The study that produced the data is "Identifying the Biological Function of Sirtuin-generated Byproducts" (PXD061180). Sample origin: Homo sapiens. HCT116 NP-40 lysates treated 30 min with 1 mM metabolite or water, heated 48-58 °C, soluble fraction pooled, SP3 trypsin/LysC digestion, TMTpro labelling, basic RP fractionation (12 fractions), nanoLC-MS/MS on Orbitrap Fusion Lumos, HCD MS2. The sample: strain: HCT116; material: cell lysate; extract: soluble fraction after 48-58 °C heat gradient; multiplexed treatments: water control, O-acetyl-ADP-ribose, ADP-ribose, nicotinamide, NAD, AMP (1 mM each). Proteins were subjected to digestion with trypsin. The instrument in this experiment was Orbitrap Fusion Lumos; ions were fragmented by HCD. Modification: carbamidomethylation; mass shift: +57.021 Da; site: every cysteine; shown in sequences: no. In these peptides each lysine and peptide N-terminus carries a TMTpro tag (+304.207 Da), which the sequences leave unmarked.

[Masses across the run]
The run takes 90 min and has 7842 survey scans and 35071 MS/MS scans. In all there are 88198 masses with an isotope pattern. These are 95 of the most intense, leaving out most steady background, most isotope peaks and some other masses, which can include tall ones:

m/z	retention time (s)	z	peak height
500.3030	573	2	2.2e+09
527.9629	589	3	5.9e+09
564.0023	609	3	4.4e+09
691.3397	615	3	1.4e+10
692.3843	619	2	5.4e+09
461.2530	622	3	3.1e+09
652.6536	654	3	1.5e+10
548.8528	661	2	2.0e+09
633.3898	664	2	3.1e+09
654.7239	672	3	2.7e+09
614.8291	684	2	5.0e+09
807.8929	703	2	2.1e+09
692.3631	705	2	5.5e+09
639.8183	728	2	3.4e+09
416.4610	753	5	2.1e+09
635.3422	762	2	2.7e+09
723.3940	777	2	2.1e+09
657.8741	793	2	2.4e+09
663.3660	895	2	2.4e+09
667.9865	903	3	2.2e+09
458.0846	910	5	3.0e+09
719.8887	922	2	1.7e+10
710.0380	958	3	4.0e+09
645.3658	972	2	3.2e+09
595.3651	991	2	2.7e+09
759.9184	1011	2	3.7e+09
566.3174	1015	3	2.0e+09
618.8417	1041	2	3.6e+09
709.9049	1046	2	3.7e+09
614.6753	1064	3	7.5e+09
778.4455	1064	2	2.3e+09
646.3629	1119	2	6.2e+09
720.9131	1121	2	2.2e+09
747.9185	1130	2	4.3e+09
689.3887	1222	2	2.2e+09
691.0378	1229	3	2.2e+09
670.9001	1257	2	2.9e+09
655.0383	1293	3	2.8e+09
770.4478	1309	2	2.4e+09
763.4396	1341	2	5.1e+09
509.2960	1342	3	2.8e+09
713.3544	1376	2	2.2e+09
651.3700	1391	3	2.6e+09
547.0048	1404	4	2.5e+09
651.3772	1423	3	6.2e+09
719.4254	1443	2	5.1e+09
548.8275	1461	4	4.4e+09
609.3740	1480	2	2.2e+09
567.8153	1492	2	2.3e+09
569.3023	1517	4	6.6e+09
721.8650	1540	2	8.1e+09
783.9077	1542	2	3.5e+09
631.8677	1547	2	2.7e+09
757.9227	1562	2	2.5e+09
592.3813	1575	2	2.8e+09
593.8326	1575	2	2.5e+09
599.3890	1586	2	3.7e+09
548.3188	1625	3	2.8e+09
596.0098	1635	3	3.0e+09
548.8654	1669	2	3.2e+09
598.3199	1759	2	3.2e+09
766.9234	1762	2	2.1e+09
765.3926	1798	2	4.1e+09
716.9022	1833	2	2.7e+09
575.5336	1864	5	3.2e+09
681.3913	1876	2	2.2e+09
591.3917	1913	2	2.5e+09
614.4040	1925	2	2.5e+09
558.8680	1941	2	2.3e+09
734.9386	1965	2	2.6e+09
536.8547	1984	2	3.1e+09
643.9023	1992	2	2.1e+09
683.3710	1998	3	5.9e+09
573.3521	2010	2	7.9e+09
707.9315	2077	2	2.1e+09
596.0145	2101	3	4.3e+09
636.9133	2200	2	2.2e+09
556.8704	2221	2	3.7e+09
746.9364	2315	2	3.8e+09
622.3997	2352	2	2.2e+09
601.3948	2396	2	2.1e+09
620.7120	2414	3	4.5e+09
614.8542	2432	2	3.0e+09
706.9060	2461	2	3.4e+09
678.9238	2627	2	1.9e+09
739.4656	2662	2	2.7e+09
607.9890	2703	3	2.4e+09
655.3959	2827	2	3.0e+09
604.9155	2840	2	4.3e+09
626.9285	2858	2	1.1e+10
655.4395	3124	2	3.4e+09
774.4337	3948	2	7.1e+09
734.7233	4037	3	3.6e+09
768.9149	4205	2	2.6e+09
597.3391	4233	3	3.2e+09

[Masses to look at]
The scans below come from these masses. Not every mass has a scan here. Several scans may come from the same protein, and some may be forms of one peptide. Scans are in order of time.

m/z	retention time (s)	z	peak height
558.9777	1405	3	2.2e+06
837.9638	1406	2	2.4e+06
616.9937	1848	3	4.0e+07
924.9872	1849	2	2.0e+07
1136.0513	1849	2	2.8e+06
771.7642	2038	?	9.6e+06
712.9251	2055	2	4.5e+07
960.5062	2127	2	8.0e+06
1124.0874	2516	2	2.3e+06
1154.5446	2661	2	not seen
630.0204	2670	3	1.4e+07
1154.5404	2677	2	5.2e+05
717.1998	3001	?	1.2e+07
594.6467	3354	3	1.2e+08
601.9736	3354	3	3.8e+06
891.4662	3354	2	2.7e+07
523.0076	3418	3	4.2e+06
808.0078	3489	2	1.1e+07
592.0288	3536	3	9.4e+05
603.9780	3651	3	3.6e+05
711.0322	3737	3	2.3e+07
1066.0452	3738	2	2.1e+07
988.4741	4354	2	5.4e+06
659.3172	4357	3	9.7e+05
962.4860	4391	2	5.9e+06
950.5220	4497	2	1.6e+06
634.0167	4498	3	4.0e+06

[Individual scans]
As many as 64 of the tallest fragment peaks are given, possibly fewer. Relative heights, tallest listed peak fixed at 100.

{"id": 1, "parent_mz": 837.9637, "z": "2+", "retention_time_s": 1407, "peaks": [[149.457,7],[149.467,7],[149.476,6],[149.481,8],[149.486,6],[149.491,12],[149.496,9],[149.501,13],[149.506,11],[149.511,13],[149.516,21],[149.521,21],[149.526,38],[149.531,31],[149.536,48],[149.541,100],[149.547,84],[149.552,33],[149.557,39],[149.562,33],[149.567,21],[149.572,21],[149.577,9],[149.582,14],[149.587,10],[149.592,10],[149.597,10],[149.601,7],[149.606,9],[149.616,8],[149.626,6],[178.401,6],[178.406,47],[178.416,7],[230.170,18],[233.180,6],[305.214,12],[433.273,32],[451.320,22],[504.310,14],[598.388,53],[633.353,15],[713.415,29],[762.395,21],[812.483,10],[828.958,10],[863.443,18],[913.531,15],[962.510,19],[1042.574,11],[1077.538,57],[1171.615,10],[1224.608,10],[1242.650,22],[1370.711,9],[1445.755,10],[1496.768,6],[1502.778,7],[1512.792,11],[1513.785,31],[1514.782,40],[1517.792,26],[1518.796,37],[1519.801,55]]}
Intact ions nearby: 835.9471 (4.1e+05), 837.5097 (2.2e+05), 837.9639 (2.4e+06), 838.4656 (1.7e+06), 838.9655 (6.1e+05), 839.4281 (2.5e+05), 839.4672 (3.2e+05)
Top candidate: QAEETVDFK (0.99)
Source protein: Nucleolar MIF4G domain-containing protein 1 (NOM1, Q5C9Z4)
Annotated peaks:
1077.538 b7+
598.388 y2+
433.273 b1+
713.415 y3+
451.320 y1+
1242.650 y8+
762.395 b4+
962.510 b6+
863.443 b5+
633.353 b3+
913.531 y5+
504.310 b2+
305.214 cleaved tag
1042.574 y6+
1224.608 b8+
812.483 y4+
828.958 precursor-H2O++
1171.615 y7+

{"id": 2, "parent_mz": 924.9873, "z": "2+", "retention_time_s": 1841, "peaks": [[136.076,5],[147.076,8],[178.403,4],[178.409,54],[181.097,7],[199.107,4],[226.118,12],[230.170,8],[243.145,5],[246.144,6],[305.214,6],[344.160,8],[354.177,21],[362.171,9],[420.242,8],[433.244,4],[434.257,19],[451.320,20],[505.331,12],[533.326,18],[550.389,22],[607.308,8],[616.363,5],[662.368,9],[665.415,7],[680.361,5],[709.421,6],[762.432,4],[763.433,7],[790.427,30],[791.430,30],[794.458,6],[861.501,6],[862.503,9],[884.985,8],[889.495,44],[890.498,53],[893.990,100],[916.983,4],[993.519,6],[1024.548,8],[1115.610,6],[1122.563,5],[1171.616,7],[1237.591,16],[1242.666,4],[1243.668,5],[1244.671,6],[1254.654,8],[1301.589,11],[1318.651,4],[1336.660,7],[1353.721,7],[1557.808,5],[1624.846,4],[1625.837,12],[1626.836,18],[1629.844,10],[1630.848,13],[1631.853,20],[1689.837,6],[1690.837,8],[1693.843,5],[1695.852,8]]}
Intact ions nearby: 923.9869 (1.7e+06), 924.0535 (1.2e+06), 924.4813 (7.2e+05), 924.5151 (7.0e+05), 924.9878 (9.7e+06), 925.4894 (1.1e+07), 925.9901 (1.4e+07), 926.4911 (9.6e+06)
Top candidate: DIEQVPQQPTYVQ (0.99)
Source protein: Growth factor receptor-bound protein 2 (GRB2, P62993)
Annotated peaks:
889.495 b5+
791.430 b4+ M+1
790.427 b4+
533.326 b2+
505.331 a2+
662.368 b3+
147.076 y1+
607.308 y5+
420.242 b1+
861.501 a5+
246.144 y2+
305.214 cleaved tag
1244.671 b8+ M+2
1243.668 b8+ M+1
136.076 Imm-Y
762.432 a4+
1242.666 b8+

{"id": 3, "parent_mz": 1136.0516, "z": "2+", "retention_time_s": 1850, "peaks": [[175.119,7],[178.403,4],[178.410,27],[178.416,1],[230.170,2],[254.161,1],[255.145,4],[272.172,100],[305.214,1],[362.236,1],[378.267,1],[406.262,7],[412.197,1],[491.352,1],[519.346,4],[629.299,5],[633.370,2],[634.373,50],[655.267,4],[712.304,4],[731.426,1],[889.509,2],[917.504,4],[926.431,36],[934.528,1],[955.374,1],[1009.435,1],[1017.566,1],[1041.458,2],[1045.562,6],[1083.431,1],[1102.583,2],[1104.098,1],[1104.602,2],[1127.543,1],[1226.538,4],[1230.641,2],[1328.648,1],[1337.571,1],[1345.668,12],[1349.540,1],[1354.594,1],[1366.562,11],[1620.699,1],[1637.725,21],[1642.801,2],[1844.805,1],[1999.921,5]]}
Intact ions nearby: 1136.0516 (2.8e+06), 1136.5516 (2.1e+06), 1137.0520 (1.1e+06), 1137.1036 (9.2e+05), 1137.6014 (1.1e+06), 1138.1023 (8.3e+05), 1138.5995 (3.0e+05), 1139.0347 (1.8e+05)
Top candidate: TLDPWQGQDPAEGGQDPR (0.99)
Source protein: PAS domain-containing serine/threonine-protein kinase (PASK, Q96RG2)
Annotated peaks:
272.172 y2+
634.373 b3+
926.431 y9+
1637.725 y15+
1345.668 b9+
175.119 y1+
406.262 b1+
1045.562 b6+
1999.921 b16+
629.299 y6+
255.145 y2-NH3+
519.346 b2+
917.504 b5+
712.304 int PWQGQD
1226.538 y12+
889.509 a5+
1041.458 y10+
1230.641 b8+
1102.583 b7+
1642.801 b12+
254.161 y2-H2O+
305.214 cleaved tag
1337.571 y13-NH3+
1354.594 y13+
412.197 int PWQ
1328.648 b9-NH3+
731.426 b4+
378.267 a1+
1017.566 a6+
1620.699 y15-NH3+
491.352 a2+
1127.543 precursor-NH3++

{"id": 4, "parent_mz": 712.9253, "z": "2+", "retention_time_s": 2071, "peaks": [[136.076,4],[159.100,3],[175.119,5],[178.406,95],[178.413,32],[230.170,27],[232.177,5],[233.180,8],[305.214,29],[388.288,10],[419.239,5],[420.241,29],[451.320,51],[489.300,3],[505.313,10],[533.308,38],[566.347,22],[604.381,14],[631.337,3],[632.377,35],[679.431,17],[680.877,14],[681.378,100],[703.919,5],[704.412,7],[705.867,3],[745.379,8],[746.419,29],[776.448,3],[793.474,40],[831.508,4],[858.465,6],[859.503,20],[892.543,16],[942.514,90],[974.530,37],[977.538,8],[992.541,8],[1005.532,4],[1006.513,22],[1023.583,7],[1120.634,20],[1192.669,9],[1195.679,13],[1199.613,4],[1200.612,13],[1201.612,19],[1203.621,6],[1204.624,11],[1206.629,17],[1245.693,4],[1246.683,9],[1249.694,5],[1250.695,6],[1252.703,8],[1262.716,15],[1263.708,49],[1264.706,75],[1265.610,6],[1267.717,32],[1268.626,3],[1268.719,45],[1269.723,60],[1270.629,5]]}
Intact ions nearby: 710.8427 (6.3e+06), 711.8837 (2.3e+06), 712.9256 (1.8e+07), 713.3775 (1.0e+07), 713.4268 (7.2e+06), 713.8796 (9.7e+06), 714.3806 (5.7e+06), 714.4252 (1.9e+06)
Top candidate: PMVNLDK (0.99)
Source protein: SAP domain-containing ribonucleoprotein (SARNP, P82979)
Annotated peaks:
451.320 y1+
793.474 y4+
533.308 b2+
974.530 b6+
632.377 b3+
305.214 cleaved tag
746.419 b4+
566.347 y2+
859.503 b5+
679.431 y3+
892.543 y5+
604.381 a3+
505.313 a2+
704.412 precursor-NH3++
1023.583 y6+
703.919 precursor-H2O++
831.508 a5+
776.448 y4-NH3+

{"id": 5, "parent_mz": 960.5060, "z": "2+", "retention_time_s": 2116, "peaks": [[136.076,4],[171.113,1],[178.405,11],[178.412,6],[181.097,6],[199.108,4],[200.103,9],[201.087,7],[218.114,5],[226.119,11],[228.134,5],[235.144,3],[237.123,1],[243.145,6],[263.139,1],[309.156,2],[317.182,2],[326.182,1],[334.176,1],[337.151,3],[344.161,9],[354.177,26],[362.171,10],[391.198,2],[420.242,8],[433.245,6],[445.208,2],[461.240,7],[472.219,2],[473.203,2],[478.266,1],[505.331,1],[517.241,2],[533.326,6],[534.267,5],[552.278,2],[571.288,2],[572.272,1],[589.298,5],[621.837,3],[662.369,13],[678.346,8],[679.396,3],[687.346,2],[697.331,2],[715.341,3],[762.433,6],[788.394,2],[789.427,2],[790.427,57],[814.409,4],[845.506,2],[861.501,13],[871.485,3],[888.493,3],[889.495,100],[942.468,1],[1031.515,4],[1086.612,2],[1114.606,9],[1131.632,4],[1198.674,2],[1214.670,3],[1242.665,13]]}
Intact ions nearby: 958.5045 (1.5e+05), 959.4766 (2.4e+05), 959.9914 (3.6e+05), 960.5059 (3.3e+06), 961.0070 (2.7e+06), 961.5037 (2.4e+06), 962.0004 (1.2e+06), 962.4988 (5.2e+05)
Compared with scan 2, the neutral mass is about 71.04 Da heavier. Recurring here: scan 2's b1+, b2+, b3+, b4+, b5+ and b8+. Moved by the same mass: that scan's y1+ to 218.114 (y2+ here), y2+ to 317.182 (y3+ here), y5+ to 678.346 (y6+ here).
Top candidate: DIEQVPQQPTYVQA (0.99)
Source protein: Growth factor receptor-bound protein 2 (GRB2, P62993)
Annotated peaks:
889.495 b5+
790.427 b4+
354.177 int PQQ
861.501 a5+
1242.665 b8+
662.369 b3+
226.119 int PQ
362.171 int PTY
200.103 y2-H2O+
1114.606 b7+
344.161 int PTY-H2O
678.346 y6+
420.242 b1+
461.240 int PTYV
201.087 y2-NH3+
762.433 a4+
181.097 int PT-H2O
533.326 b2+
589.298 int PTYVQ
218.114 y2+
228.134 int QV
136.076 Imm-Y
199.108 int PT
1031.515 y9+
715.341 int PQQPTY
235.144 int YV-CO
1214.670 a8+
871.485 b5-H2O+
391.198 int YVQ
552.278 int PQQPT
1086.612 a7+
317.182 y3+
788.394 y7-H2O+
171.113 int PT-CO
263.139 int YV
505.331 a2+

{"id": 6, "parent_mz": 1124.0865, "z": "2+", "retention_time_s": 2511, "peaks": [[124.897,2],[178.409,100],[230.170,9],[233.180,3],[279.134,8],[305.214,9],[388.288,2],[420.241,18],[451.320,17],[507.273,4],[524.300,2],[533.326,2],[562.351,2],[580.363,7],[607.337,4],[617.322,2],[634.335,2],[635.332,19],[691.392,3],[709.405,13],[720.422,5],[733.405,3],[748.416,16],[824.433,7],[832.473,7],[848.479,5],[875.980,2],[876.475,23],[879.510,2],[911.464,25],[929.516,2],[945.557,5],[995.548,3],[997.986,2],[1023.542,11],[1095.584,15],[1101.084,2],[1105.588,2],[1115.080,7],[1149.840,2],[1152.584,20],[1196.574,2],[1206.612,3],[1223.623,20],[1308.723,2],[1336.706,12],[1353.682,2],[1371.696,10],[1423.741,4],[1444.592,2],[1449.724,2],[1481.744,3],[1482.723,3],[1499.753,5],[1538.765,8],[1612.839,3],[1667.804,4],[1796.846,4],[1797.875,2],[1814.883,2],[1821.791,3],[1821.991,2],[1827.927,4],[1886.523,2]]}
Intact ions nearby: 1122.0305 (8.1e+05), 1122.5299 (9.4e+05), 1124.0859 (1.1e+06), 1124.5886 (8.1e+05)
Top candidate: DSQLQFEAISDEEK (0.99)
Source protein: DNA primase large subunit (PRIM2, P49643)
Annotated peaks:
911.464 y5+
876.475 b5+
1223.623 b8+
1152.584 b7+
635.332 b3+
420.241 b1+
451.320 y1+
748.416 b4+
1095.584 y7+
709.405 y3+
1336.706 b9+
1023.542 b6+
1371.696 y9+
305.214 cleaved tag
1538.765 b11+
580.363 y2+
1115.080 precursor-H2O++
824.433 y4+
1499.753 y10+
848.479 a5+
720.422 a4+
1667.804 b12+
507.273 b2+
1796.846 b13+
1827.927 y13+
1423.741 b10+
607.337 a3+
691.392 y3-H2O+
1482.723 y10-NH3+
995.548 a6+
1481.744 y10-H2O+
1612.839 y11+
1353.682 y9-H2O+
562.351 y2-H2O+
617.322 b3-H2O+

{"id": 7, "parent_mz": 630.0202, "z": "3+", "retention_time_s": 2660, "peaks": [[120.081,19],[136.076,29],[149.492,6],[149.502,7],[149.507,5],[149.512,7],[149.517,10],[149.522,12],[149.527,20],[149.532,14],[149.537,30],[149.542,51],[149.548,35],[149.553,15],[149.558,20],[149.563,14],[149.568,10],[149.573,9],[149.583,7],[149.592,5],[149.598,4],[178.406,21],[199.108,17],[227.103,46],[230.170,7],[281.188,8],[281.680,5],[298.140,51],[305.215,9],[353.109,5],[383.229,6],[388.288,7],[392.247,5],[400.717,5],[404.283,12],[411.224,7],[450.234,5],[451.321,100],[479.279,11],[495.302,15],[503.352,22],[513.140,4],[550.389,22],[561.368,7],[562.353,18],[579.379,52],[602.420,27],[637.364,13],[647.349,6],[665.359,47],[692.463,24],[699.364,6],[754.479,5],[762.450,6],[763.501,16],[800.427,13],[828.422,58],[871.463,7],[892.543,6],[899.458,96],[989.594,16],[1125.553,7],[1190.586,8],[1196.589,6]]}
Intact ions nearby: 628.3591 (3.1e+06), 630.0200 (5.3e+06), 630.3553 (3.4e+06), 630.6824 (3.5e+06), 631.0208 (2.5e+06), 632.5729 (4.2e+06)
Top candidate: SSWYAPEALQK (0.99)
Source protein: Stromal interaction molecule 1 (STIM1, Q13586)
Annotated peaks:
451.321 y1+
899.458 b5+
828.422 b4+
579.379 y2+
298.140 int APE
665.359 b3+
227.103 int PE
136.076 Imm-Y
692.463 y3+
562.353 y2-NH3+
199.108 int PE-CO
763.501 y4+
989.594 y6+
495.302 y6++
800.427 a4+
637.364 a3+
479.279 b2+
305.215 cleaved tag
871.463 a5+
411.224 int PEAL
561.368 y2-H2O+
1125.553 b7+
892.543 y5+
1196.589 b8+
647.349 b3-H2O+
281.680 y2-NH3++
392.247 b1+

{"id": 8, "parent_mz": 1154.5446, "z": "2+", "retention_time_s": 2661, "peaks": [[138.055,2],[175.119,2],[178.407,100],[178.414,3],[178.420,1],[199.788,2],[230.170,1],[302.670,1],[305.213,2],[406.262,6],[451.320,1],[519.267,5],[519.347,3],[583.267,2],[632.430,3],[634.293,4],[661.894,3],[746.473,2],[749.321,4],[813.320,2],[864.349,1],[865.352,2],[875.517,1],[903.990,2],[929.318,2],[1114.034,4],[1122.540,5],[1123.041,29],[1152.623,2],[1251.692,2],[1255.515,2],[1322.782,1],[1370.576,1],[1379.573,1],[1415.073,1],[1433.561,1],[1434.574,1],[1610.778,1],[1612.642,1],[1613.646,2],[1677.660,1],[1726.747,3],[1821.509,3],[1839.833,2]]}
Top candidate: TLLNENYVEDDDNM[Oxidation]FR (0.90)
Source protein: Glycylpeptide N-tetradecanoyltransferase 1 (NMT1, P30419) (or a close relative)
Annotated peaks:
406.262 b1+
1122.540 precursor-CH4SO++
519.267 y4-CH4SO+
749.321 y6-CH4SO+
634.293 y5-CH4SO+
519.347 b2+
632.430 b3+
746.473 b4+
175.119 y1+
813.320 y6+
1251.692 b8+
305.213 cleaved tag
1255.515 y10-CH4SO+
1613.646 y13-CH4SO+ M+1
1152.623 b7+
583.267 y4+
875.517 b5+
864.349 y7-CH4SO+
1612.642 y13-CH4SO+
1610.778 b11+
1434.574 y11+ M+1
1433.561 y11+

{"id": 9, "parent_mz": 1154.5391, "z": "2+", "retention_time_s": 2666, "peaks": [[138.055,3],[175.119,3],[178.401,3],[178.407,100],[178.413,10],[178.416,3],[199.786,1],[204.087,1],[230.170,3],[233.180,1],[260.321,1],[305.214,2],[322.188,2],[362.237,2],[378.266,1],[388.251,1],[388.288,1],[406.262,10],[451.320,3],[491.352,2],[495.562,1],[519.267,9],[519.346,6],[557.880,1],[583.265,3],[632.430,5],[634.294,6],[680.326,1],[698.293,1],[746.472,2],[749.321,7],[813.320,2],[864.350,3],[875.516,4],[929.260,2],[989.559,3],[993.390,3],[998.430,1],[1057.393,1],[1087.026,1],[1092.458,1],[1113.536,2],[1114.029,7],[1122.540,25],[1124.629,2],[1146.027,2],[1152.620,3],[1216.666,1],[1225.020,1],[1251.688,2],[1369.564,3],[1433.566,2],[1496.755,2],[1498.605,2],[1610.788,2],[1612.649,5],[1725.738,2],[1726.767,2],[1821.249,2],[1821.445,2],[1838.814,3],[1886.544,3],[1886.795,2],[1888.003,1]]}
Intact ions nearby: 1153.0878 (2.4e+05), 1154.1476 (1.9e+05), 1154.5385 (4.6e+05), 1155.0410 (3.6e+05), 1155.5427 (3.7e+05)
Same precursor as scan 8 and at about the same time. Shared peaks include scan 8's b5+, b7+, b8+, b11+, y1+, y4+, y6+ and y11+.
Top candidate: TLLNENYVEDDDNM[Oxidation]FR (0.99)
Source protein: Glycylpeptide N-tetradecanoyltransferase 1 (NMT1, P30419) (or a close relative)
Annotated peaks:
1122.540 precursor-CH4SO++
406.262 b1+
519.267 y4-CH4SO+
749.321 y6-CH4SO+
519.346 b2+
634.294 y5-CH4SO+
632.430 b3+
1612.649 y13-CH4SO+
875.516 b5+
1152.620 b7+
175.119 y1+
583.265 y4+
1369.564 y11-CH4SO+
864.350 y7-CH4SO+
993.390 y8-CH4SO+
989.559 b6+
1838.814 y15-CH4SO+
1725.738 y14-CH4SO+
322.188 y2+
1251.688 b8+
1498.605 y12-CH4SO+
1124.629 a7+
813.320 y6+
305.214 cleaved tag
1433.566 y11+
1146.027 precursor-NH3++
491.352 a2+
746.472 b4+
1610.788 b11+
1092.458 y9-CH4SO+
378.266 a1+
1057.393 y8+
698.293 y5+

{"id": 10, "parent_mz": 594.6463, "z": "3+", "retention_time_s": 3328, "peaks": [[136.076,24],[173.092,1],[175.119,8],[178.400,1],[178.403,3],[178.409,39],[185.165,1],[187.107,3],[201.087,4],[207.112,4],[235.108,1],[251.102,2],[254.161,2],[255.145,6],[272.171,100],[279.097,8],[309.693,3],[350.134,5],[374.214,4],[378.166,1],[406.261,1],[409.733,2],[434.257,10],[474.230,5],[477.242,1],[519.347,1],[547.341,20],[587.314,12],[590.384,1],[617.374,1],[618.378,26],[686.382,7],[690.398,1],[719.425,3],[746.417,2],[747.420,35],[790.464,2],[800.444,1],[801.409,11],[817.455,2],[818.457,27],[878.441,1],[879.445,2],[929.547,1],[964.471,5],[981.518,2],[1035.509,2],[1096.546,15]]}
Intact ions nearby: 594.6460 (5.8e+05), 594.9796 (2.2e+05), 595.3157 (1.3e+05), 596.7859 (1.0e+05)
Top candidate: EIAEAYDVLSDPR (0.99)
Source protein: DnaJ homolog subfamily B member 1 (DNAJB1, P25685)
Annotated peaks:
272.171 y2+
747.420 b4+
818.457 b5+
618.378 b3+
136.076 Imm-Y
547.341 b2+
1096.546 b7+
587.314 y5+
801.409 y7+
434.257 b1+
175.119 y1+
279.097 int YD
686.382 y6+
255.145 y2-NH3+
964.471 y8+
474.230 y4+
350.134 int AYD
201.087 int AE
207.112 int AY-CO
719.425 a4+
1035.509 y9+
981.518 b6+
254.161 y2-H2O+
790.464 a5+
251.102 int YD-CO
235.108 int AY
519.347 a2+
406.261 a1+
590.384 a3+
378.166 int YDV
173.092 int AE-CO
800.444 b5-H2O+

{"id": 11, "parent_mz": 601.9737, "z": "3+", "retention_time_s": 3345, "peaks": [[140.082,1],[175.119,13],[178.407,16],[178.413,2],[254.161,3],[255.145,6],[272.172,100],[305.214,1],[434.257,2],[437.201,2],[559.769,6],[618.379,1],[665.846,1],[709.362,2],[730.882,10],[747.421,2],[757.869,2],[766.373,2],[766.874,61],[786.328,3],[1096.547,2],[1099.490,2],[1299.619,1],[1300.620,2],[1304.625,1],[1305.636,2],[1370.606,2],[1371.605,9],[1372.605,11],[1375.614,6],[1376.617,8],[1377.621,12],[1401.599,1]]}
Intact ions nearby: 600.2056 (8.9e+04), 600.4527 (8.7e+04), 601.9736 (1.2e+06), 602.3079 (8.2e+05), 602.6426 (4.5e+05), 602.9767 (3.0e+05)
Top candidate: EIAEAYDVLSDPR with a sodium ion in place of a proton (+21.982 Da); the site is not settled (0.40); alternatively anything else (0.60)
Source protein: DnaJ homolog subfamily B member 1 (DNAJB1, P25685), if the peptide is right
Annotated peaks:
272.172 y2+
175.119 y1+
255.145 y2-NH3+
254.161 y2-H2O+
434.257 b1+
437.201 int D[Cation:Na]VLS
747.421 b4+
618.379 b3+
305.214 cleaved tag

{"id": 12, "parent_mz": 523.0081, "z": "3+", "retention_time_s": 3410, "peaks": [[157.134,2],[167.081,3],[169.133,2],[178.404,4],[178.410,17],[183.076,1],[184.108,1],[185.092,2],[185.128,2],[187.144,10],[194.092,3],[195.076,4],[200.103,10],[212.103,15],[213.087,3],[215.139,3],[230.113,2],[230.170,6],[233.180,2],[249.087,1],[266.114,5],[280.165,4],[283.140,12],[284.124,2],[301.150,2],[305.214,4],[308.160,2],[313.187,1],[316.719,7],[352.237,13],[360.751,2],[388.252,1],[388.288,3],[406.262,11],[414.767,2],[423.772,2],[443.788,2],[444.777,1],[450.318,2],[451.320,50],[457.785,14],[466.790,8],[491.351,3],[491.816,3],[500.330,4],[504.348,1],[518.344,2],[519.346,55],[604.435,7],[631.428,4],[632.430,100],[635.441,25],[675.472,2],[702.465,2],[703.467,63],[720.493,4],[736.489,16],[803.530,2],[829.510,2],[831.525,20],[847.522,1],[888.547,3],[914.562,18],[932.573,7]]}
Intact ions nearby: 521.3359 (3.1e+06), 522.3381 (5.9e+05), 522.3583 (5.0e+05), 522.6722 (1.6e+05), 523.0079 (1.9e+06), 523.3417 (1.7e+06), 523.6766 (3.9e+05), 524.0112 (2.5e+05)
Top candidate: TLLAQTLAK (0.99)
Source protein: ATP-dependent clpX-like chaperone, mitochondrial (CLPX, O76031)
Annotated peaks:
632.430 b3+
703.467 b4+
519.346 b2+
451.320 y1+
635.441 y3+
831.525 b5+
914.562 b6-H2O+
736.489 y4+
212.103 int QT-H2O
283.140 int AQT-H2O
406.262 b1+
200.103 int AQ
187.144 int TL-CO
932.573 b6+
604.435 a3+
305.214 cleaved tag
491.351 a2+
215.139 int TL
675.472 a4+
230.113 int QT
423.772 y5-H2O++
803.530 a5+
185.128 int LA
157.134 int LA-CO
301.150 int AQT
847.522 y5-NH3+
313.187 int LAQ
504.348 y2-H2O+

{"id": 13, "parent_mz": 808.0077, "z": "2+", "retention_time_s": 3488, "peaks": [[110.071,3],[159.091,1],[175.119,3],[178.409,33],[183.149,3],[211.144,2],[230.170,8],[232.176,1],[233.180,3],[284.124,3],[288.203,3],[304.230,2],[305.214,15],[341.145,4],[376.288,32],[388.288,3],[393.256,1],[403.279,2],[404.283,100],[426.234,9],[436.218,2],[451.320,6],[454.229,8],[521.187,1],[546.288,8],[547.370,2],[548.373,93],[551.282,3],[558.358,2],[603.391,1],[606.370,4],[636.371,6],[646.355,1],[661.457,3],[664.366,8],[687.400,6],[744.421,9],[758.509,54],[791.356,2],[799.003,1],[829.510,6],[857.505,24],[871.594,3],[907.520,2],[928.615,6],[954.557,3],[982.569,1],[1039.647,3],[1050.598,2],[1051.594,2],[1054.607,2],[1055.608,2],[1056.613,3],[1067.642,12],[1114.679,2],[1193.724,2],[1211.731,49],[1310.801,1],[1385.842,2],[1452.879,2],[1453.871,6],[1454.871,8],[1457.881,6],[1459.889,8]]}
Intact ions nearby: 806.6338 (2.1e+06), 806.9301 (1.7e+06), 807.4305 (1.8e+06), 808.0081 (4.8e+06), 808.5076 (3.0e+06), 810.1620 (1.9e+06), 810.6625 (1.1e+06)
Top candidate: VPGEGLPLPK (0.99)
Source protein: DnaJ homolog subfamily B member 1 (DNAJB1, P25685)
Annotated peaks:
404.283 b1+
548.373 y2+
758.509 y4+
1211.731 y9+
376.288 a1+
857.505 b6+
305.214 cleaved tag
1067.642 b8+
744.421 b5+
454.229 int PGEGL
829.510 a6+
451.320 y1+
928.615 y6+
687.400 b4+
341.145 int PGEG
606.370 y9++
871.594 y5+
1039.647 y7-H2O+
551.282 int PGEGLP
661.457 y3+
284.124 int PGE
183.149 int LP-CO
954.557 b7+
1114.679 y8+
1193.724 y9-H2O+
211.144 int LP
558.358 b3+
799.003 precursor-H2O++

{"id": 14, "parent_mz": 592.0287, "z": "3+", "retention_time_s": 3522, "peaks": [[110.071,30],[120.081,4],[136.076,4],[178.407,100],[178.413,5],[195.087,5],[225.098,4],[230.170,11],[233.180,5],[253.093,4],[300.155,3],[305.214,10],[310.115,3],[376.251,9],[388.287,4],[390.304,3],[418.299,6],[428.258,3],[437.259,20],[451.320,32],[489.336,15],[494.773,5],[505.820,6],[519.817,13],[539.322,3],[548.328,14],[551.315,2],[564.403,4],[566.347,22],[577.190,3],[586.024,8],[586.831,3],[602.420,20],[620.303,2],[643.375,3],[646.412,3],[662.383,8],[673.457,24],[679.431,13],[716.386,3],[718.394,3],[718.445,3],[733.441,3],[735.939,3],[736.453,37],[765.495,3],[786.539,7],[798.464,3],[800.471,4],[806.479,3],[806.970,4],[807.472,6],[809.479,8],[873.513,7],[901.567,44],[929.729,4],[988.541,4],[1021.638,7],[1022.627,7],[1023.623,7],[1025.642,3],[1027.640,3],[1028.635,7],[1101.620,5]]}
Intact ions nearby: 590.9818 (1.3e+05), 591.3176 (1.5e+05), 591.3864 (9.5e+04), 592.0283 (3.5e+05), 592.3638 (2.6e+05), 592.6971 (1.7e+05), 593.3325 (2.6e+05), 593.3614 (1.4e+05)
Top candidate: ALLALN[Deamidated]HGLDK (0.99)
Source protein: Stromal interaction molecule 1 (STIM1, Q13586)
Annotated peaks:
901.567 b6+
736.453 y4+
451.320 y1+
110.071 Imm-H
673.457 b4+
566.347 y2+
602.420 b3+
437.259 y5++
489.336 b2+
548.328 b8++
519.817 b7++
679.431 y3+
305.214 cleaved tag
376.251 b1+
586.024 precursor-H2O+++
662.383 b10++
873.513 y5+
786.539 b5+
494.773 y6++
1101.620 y7+
195.087 int HG
988.541 y6+
225.098 int N[Deamidated]H-CO
253.093 int N[Deamidated]H
586.831 y8++
310.115 int N[Deamidated]HG
718.445 y4-H2O+
539.322 b8-H2O++
300.155 int ALN[Deamidated]
428.258 y5-H2O++
643.375 y9++
551.315 y7++

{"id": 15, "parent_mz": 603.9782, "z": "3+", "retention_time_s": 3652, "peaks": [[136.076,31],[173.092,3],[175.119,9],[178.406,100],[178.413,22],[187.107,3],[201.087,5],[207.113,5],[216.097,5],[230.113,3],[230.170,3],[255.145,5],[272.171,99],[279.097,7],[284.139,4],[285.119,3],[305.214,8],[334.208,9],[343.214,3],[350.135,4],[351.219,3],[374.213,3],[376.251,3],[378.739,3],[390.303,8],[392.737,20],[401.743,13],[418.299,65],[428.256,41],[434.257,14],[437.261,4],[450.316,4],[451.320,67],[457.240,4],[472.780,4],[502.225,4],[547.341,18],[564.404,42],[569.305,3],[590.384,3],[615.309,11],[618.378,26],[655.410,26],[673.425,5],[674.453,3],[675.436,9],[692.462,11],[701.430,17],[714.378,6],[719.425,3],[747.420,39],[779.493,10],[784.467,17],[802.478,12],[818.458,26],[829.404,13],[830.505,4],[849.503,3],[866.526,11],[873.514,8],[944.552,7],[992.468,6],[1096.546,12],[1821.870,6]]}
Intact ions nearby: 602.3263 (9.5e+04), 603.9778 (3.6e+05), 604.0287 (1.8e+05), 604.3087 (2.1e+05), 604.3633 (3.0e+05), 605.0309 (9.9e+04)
Relative to scan 10, the neutral mass is about 28.00 Da heavier. Recurring here: scan 10's b1+, b2+, b3+, b4+, b5+, b7+, y1+ and y2+. Shifted by that mass: that scan's y4+ to 502.225, y5+ to 615.309, y6+ to 714.378, y7+ to 829.404, y8+ to 992.468.
Top candidate: EIAEAYDVLS[Formyl]DPR (0.90)
Source protein: DnaJ homolog subfamily B member 1 (DNAJB1, P25685)
Annotated peaks:
272.171 y2+
747.420 b4+
136.076 Imm-Y
618.378 b3+
818.458 b5+
547.341 b2+
434.257 b1+
829.404 y7+
1096.546 b7+
615.309 y5+
175.119 y1+
305.214 cleaved tag
992.468 y8+
714.378 y6+
255.145 y2-NH3+
350.135 int AYD
502.225 y4+
719.425 a4+
590.384 a3+

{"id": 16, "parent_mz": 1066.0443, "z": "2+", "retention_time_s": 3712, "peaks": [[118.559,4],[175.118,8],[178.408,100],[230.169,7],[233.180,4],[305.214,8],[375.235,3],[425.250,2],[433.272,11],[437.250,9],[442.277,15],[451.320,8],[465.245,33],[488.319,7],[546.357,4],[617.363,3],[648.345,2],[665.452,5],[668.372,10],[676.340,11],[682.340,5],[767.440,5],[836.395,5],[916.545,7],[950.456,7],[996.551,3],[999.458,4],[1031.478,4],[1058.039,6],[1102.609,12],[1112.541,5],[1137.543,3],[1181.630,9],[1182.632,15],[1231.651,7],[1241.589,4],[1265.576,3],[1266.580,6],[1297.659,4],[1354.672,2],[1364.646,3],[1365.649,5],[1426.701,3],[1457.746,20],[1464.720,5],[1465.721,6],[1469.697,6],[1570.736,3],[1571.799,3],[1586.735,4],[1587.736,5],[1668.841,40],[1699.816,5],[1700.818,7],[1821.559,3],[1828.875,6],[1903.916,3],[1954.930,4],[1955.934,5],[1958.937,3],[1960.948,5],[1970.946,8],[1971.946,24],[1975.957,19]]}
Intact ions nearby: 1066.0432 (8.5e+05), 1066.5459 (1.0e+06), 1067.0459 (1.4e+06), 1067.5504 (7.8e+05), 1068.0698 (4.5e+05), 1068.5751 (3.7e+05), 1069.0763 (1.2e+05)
Top candidate: QLCEDWEVVPEPVAR (0.90)
Source protein: Deoxycytidine kinase (DCK, P27707)
Annotated peaks:
442.277 y4+
433.272 b1+
668.372 y6+
1181.630 y10+
175.118 y1+
305.214 cleaved tag
950.456 b5+
767.440 y7+
546.357 b2+
1265.576 b7+
1364.646 b8+
425.250 y4-NH3+

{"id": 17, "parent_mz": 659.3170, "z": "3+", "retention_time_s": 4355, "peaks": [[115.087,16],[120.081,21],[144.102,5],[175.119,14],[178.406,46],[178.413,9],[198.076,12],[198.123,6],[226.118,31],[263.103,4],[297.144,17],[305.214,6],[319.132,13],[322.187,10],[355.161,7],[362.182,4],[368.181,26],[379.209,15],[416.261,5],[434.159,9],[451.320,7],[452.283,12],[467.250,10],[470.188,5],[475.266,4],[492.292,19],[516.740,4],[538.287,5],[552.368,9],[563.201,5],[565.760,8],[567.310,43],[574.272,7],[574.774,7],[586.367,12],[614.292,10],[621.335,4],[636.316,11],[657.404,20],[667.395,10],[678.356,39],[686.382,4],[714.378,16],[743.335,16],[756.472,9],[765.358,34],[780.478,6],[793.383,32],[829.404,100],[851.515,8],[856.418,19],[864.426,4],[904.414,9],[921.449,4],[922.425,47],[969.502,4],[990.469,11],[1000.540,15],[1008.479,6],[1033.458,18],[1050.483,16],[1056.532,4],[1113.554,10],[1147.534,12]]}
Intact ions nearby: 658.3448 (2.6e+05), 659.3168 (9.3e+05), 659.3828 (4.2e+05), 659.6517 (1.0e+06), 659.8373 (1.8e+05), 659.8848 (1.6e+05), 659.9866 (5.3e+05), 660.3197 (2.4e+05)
Top candidate: FDFDPQEDGELGFR (0.99)
Source protein: Growth factor receptor-bound protein 2 (GRB2, P62993)
Annotated peaks:
829.404 b4+
922.425 y8+
567.310 b2+
678.356 y6+
793.383 y7+
226.118 int PQ
120.081 Imm-F
492.292 y4+
1033.458 y9-NH3+
714.378 b3+
1050.483 y9+
379.209 y3+
175.119 y1+
1147.534 y10+
452.283 b1+
322.187 y2+
904.414 y8-H2O+
565.760 y10-NH3++
574.774 y10++ M+1
355.161 int PQE
574.272 y10++
305.214 cleaved tag
198.123 int PQ-CO
470.188 int DPQE
686.382 a3+
516.740 y9-H2O++
362.182 y3-NH3+
621.335 y5+
475.266 y4-NH3+
263.103 int DF

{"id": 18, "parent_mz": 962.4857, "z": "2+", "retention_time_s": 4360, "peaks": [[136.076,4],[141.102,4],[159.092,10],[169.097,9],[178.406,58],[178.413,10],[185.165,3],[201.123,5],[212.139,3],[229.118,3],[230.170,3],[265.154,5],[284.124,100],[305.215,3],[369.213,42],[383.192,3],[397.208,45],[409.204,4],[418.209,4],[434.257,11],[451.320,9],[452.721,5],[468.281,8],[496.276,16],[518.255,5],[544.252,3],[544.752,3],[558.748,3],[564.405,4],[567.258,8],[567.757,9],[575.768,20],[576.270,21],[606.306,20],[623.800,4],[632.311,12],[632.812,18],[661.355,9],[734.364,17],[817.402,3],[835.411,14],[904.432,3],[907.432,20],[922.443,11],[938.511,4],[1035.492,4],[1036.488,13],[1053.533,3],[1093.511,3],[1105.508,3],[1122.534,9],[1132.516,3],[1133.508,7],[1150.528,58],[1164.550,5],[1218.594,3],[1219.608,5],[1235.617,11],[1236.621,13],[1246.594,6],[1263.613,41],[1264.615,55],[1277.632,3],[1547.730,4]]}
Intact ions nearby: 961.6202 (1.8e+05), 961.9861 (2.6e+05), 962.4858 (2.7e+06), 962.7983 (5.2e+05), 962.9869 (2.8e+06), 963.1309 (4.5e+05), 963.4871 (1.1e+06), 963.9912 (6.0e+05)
Top candidate: EGDQTSNNIPADIVF (0.99)
Source protein: DnaJ homolog subfamily B member 1 (DNAJB1, P25685)
Annotated peaks:
284.124 int PAD
1150.528 b8+
1264.615 b9+ M+1
397.208 int IPAD
1263.613 b9+
606.306 b3+
734.364 b4+
496.276 int PADIV
835.411 b5+
1236.621 a9+ M+1
1036.488 b7+
434.257 b1+
1235.617 a9+
922.443 b6+
1122.534 a8+
661.355 y6+
1133.508 b8-NH3+
1246.594 b9-NH3+
265.154 y2+
904.432 b6-H2O+
1132.516 b8-H2O+
817.402 b5-H2O+
305.215 cleaved tag

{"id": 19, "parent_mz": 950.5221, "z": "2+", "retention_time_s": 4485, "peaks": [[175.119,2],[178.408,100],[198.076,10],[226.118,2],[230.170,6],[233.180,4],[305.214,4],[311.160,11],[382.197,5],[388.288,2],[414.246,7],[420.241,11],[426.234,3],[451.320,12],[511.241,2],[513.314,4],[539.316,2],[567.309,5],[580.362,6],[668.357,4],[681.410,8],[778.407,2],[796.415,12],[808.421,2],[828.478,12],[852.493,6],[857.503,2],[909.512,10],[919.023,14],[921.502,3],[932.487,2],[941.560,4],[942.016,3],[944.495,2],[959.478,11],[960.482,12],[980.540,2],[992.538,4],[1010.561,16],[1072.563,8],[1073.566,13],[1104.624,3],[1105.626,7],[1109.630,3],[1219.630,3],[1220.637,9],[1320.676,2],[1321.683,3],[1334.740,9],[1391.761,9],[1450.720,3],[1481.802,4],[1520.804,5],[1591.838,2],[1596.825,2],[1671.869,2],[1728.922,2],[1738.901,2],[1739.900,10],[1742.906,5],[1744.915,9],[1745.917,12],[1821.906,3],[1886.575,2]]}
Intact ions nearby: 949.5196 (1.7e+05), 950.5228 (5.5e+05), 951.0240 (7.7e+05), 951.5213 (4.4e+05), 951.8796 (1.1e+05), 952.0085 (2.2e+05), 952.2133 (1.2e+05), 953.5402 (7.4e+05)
Top candidate: DFTQYIFTEK (0.99)
Source protein: H/ACA ribonucleoprotein complex non-core subunit NAF1 (NAF1, Q96HR8)
Annotated peaks:
828.478 y4+
451.320 y1+
960.482 b5+ M+1
796.415 b4+
420.241 b1+
959.478 b5+
1072.563 b6+
681.410 y3+
580.362 y2+
567.309 b2+
941.560 y5+
305.214 cleaved tag
668.357 b3+
1104.624 y6+
1219.630 b7+
1321.683 b8+ M+1
942.016 precursor-NH3++
1320.676 b8+
778.407 b4-H2O+
539.316 a2+

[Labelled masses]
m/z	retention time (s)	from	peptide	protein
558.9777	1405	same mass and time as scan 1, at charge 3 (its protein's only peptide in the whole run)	QAEETVDFK	NOM1 (rests on one peptide)
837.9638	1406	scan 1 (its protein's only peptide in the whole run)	QAEETVDFK	NOM1 (rests on one peptide)
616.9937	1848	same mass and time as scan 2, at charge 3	DIEQVPQQPTYVQ	GRB2
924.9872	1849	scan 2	DIEQVPQQPTYVQ	GRB2
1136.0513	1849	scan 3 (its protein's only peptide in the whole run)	TLDPWQGQDPAEGGQDPR	PASK (rests on one peptide)
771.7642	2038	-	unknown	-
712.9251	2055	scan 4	PMVNLDK	SARNP
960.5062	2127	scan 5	DIEQVPQQPTYVQA	GRB2
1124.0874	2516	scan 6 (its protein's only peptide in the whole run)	DSQLQFEAISDEEK	PRIM2 (rests on one peptide)
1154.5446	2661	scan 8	TLLNENYVEDDDNM[Oxidation]FR	NMT1 (or a close relative)
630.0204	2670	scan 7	SSWYAPEALQK	STIM1
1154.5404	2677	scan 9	TLLNENYVEDDDNM[Oxidation]FR	NMT1 (or a close relative)
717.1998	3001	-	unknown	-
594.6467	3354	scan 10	EIAEAYDVLSDPR	DNAJB1
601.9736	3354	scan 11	EIAEAYDVLSDPR, carrying a sodium ion in place of a proton (+21.982 Da) at an undetermined site (only a guess)	DNAJB1, if the peptide is right
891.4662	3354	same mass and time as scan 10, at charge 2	EIAEAYDVLSDPR	DNAJB1
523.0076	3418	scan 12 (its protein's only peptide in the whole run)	TLLAQTLAK	CLPX (rests on one peptide)
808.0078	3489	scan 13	VPGEGLPLPK	DNAJB1
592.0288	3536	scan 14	ALLALN[Deamidated]HGLDK	STIM1
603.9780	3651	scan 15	EIAEAYDVLS[Formyl]DPR	DNAJB1
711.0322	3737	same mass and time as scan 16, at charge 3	QLCEDWEVVPEPVAR	DCK
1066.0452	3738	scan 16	QLCEDWEVVPEPVAR	DCK
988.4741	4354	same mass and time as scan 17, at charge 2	FDFDPQEDGELGFR	GRB2
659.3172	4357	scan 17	FDFDPQEDGELGFR	GRB2
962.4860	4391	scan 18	EGDQTSNNIPADIVF	DNAJB1
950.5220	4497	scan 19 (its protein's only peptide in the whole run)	DFTQYIFTEK	NAF1 (rests on one peptide)
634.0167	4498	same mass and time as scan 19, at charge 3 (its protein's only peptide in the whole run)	DFTQYIFTEK	NAF1 (rests on one peptide)

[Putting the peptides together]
- Scans 2, 5 and 17: 3 peptides of Growth factor receptor-bound protein 2 (GRB2, P62993). These scans cover residues 150-163 and 165-178 of its 217 residues.
- Scans 7 and 14: 2 peptides of Stromal interaction molecule 1 (STIM1, Q13586). These scans cover residues 339-349 and 582-592 of its 685 residues.
- Scans 10, 13, 15 and 18: 3 peptides of DnaJ homolog subfamily B member 1 (DNAJB1, P25685). These scans cover residues 47-59, 223-237 and 297-306 of its 340 residues. Scan 11 may belong here too.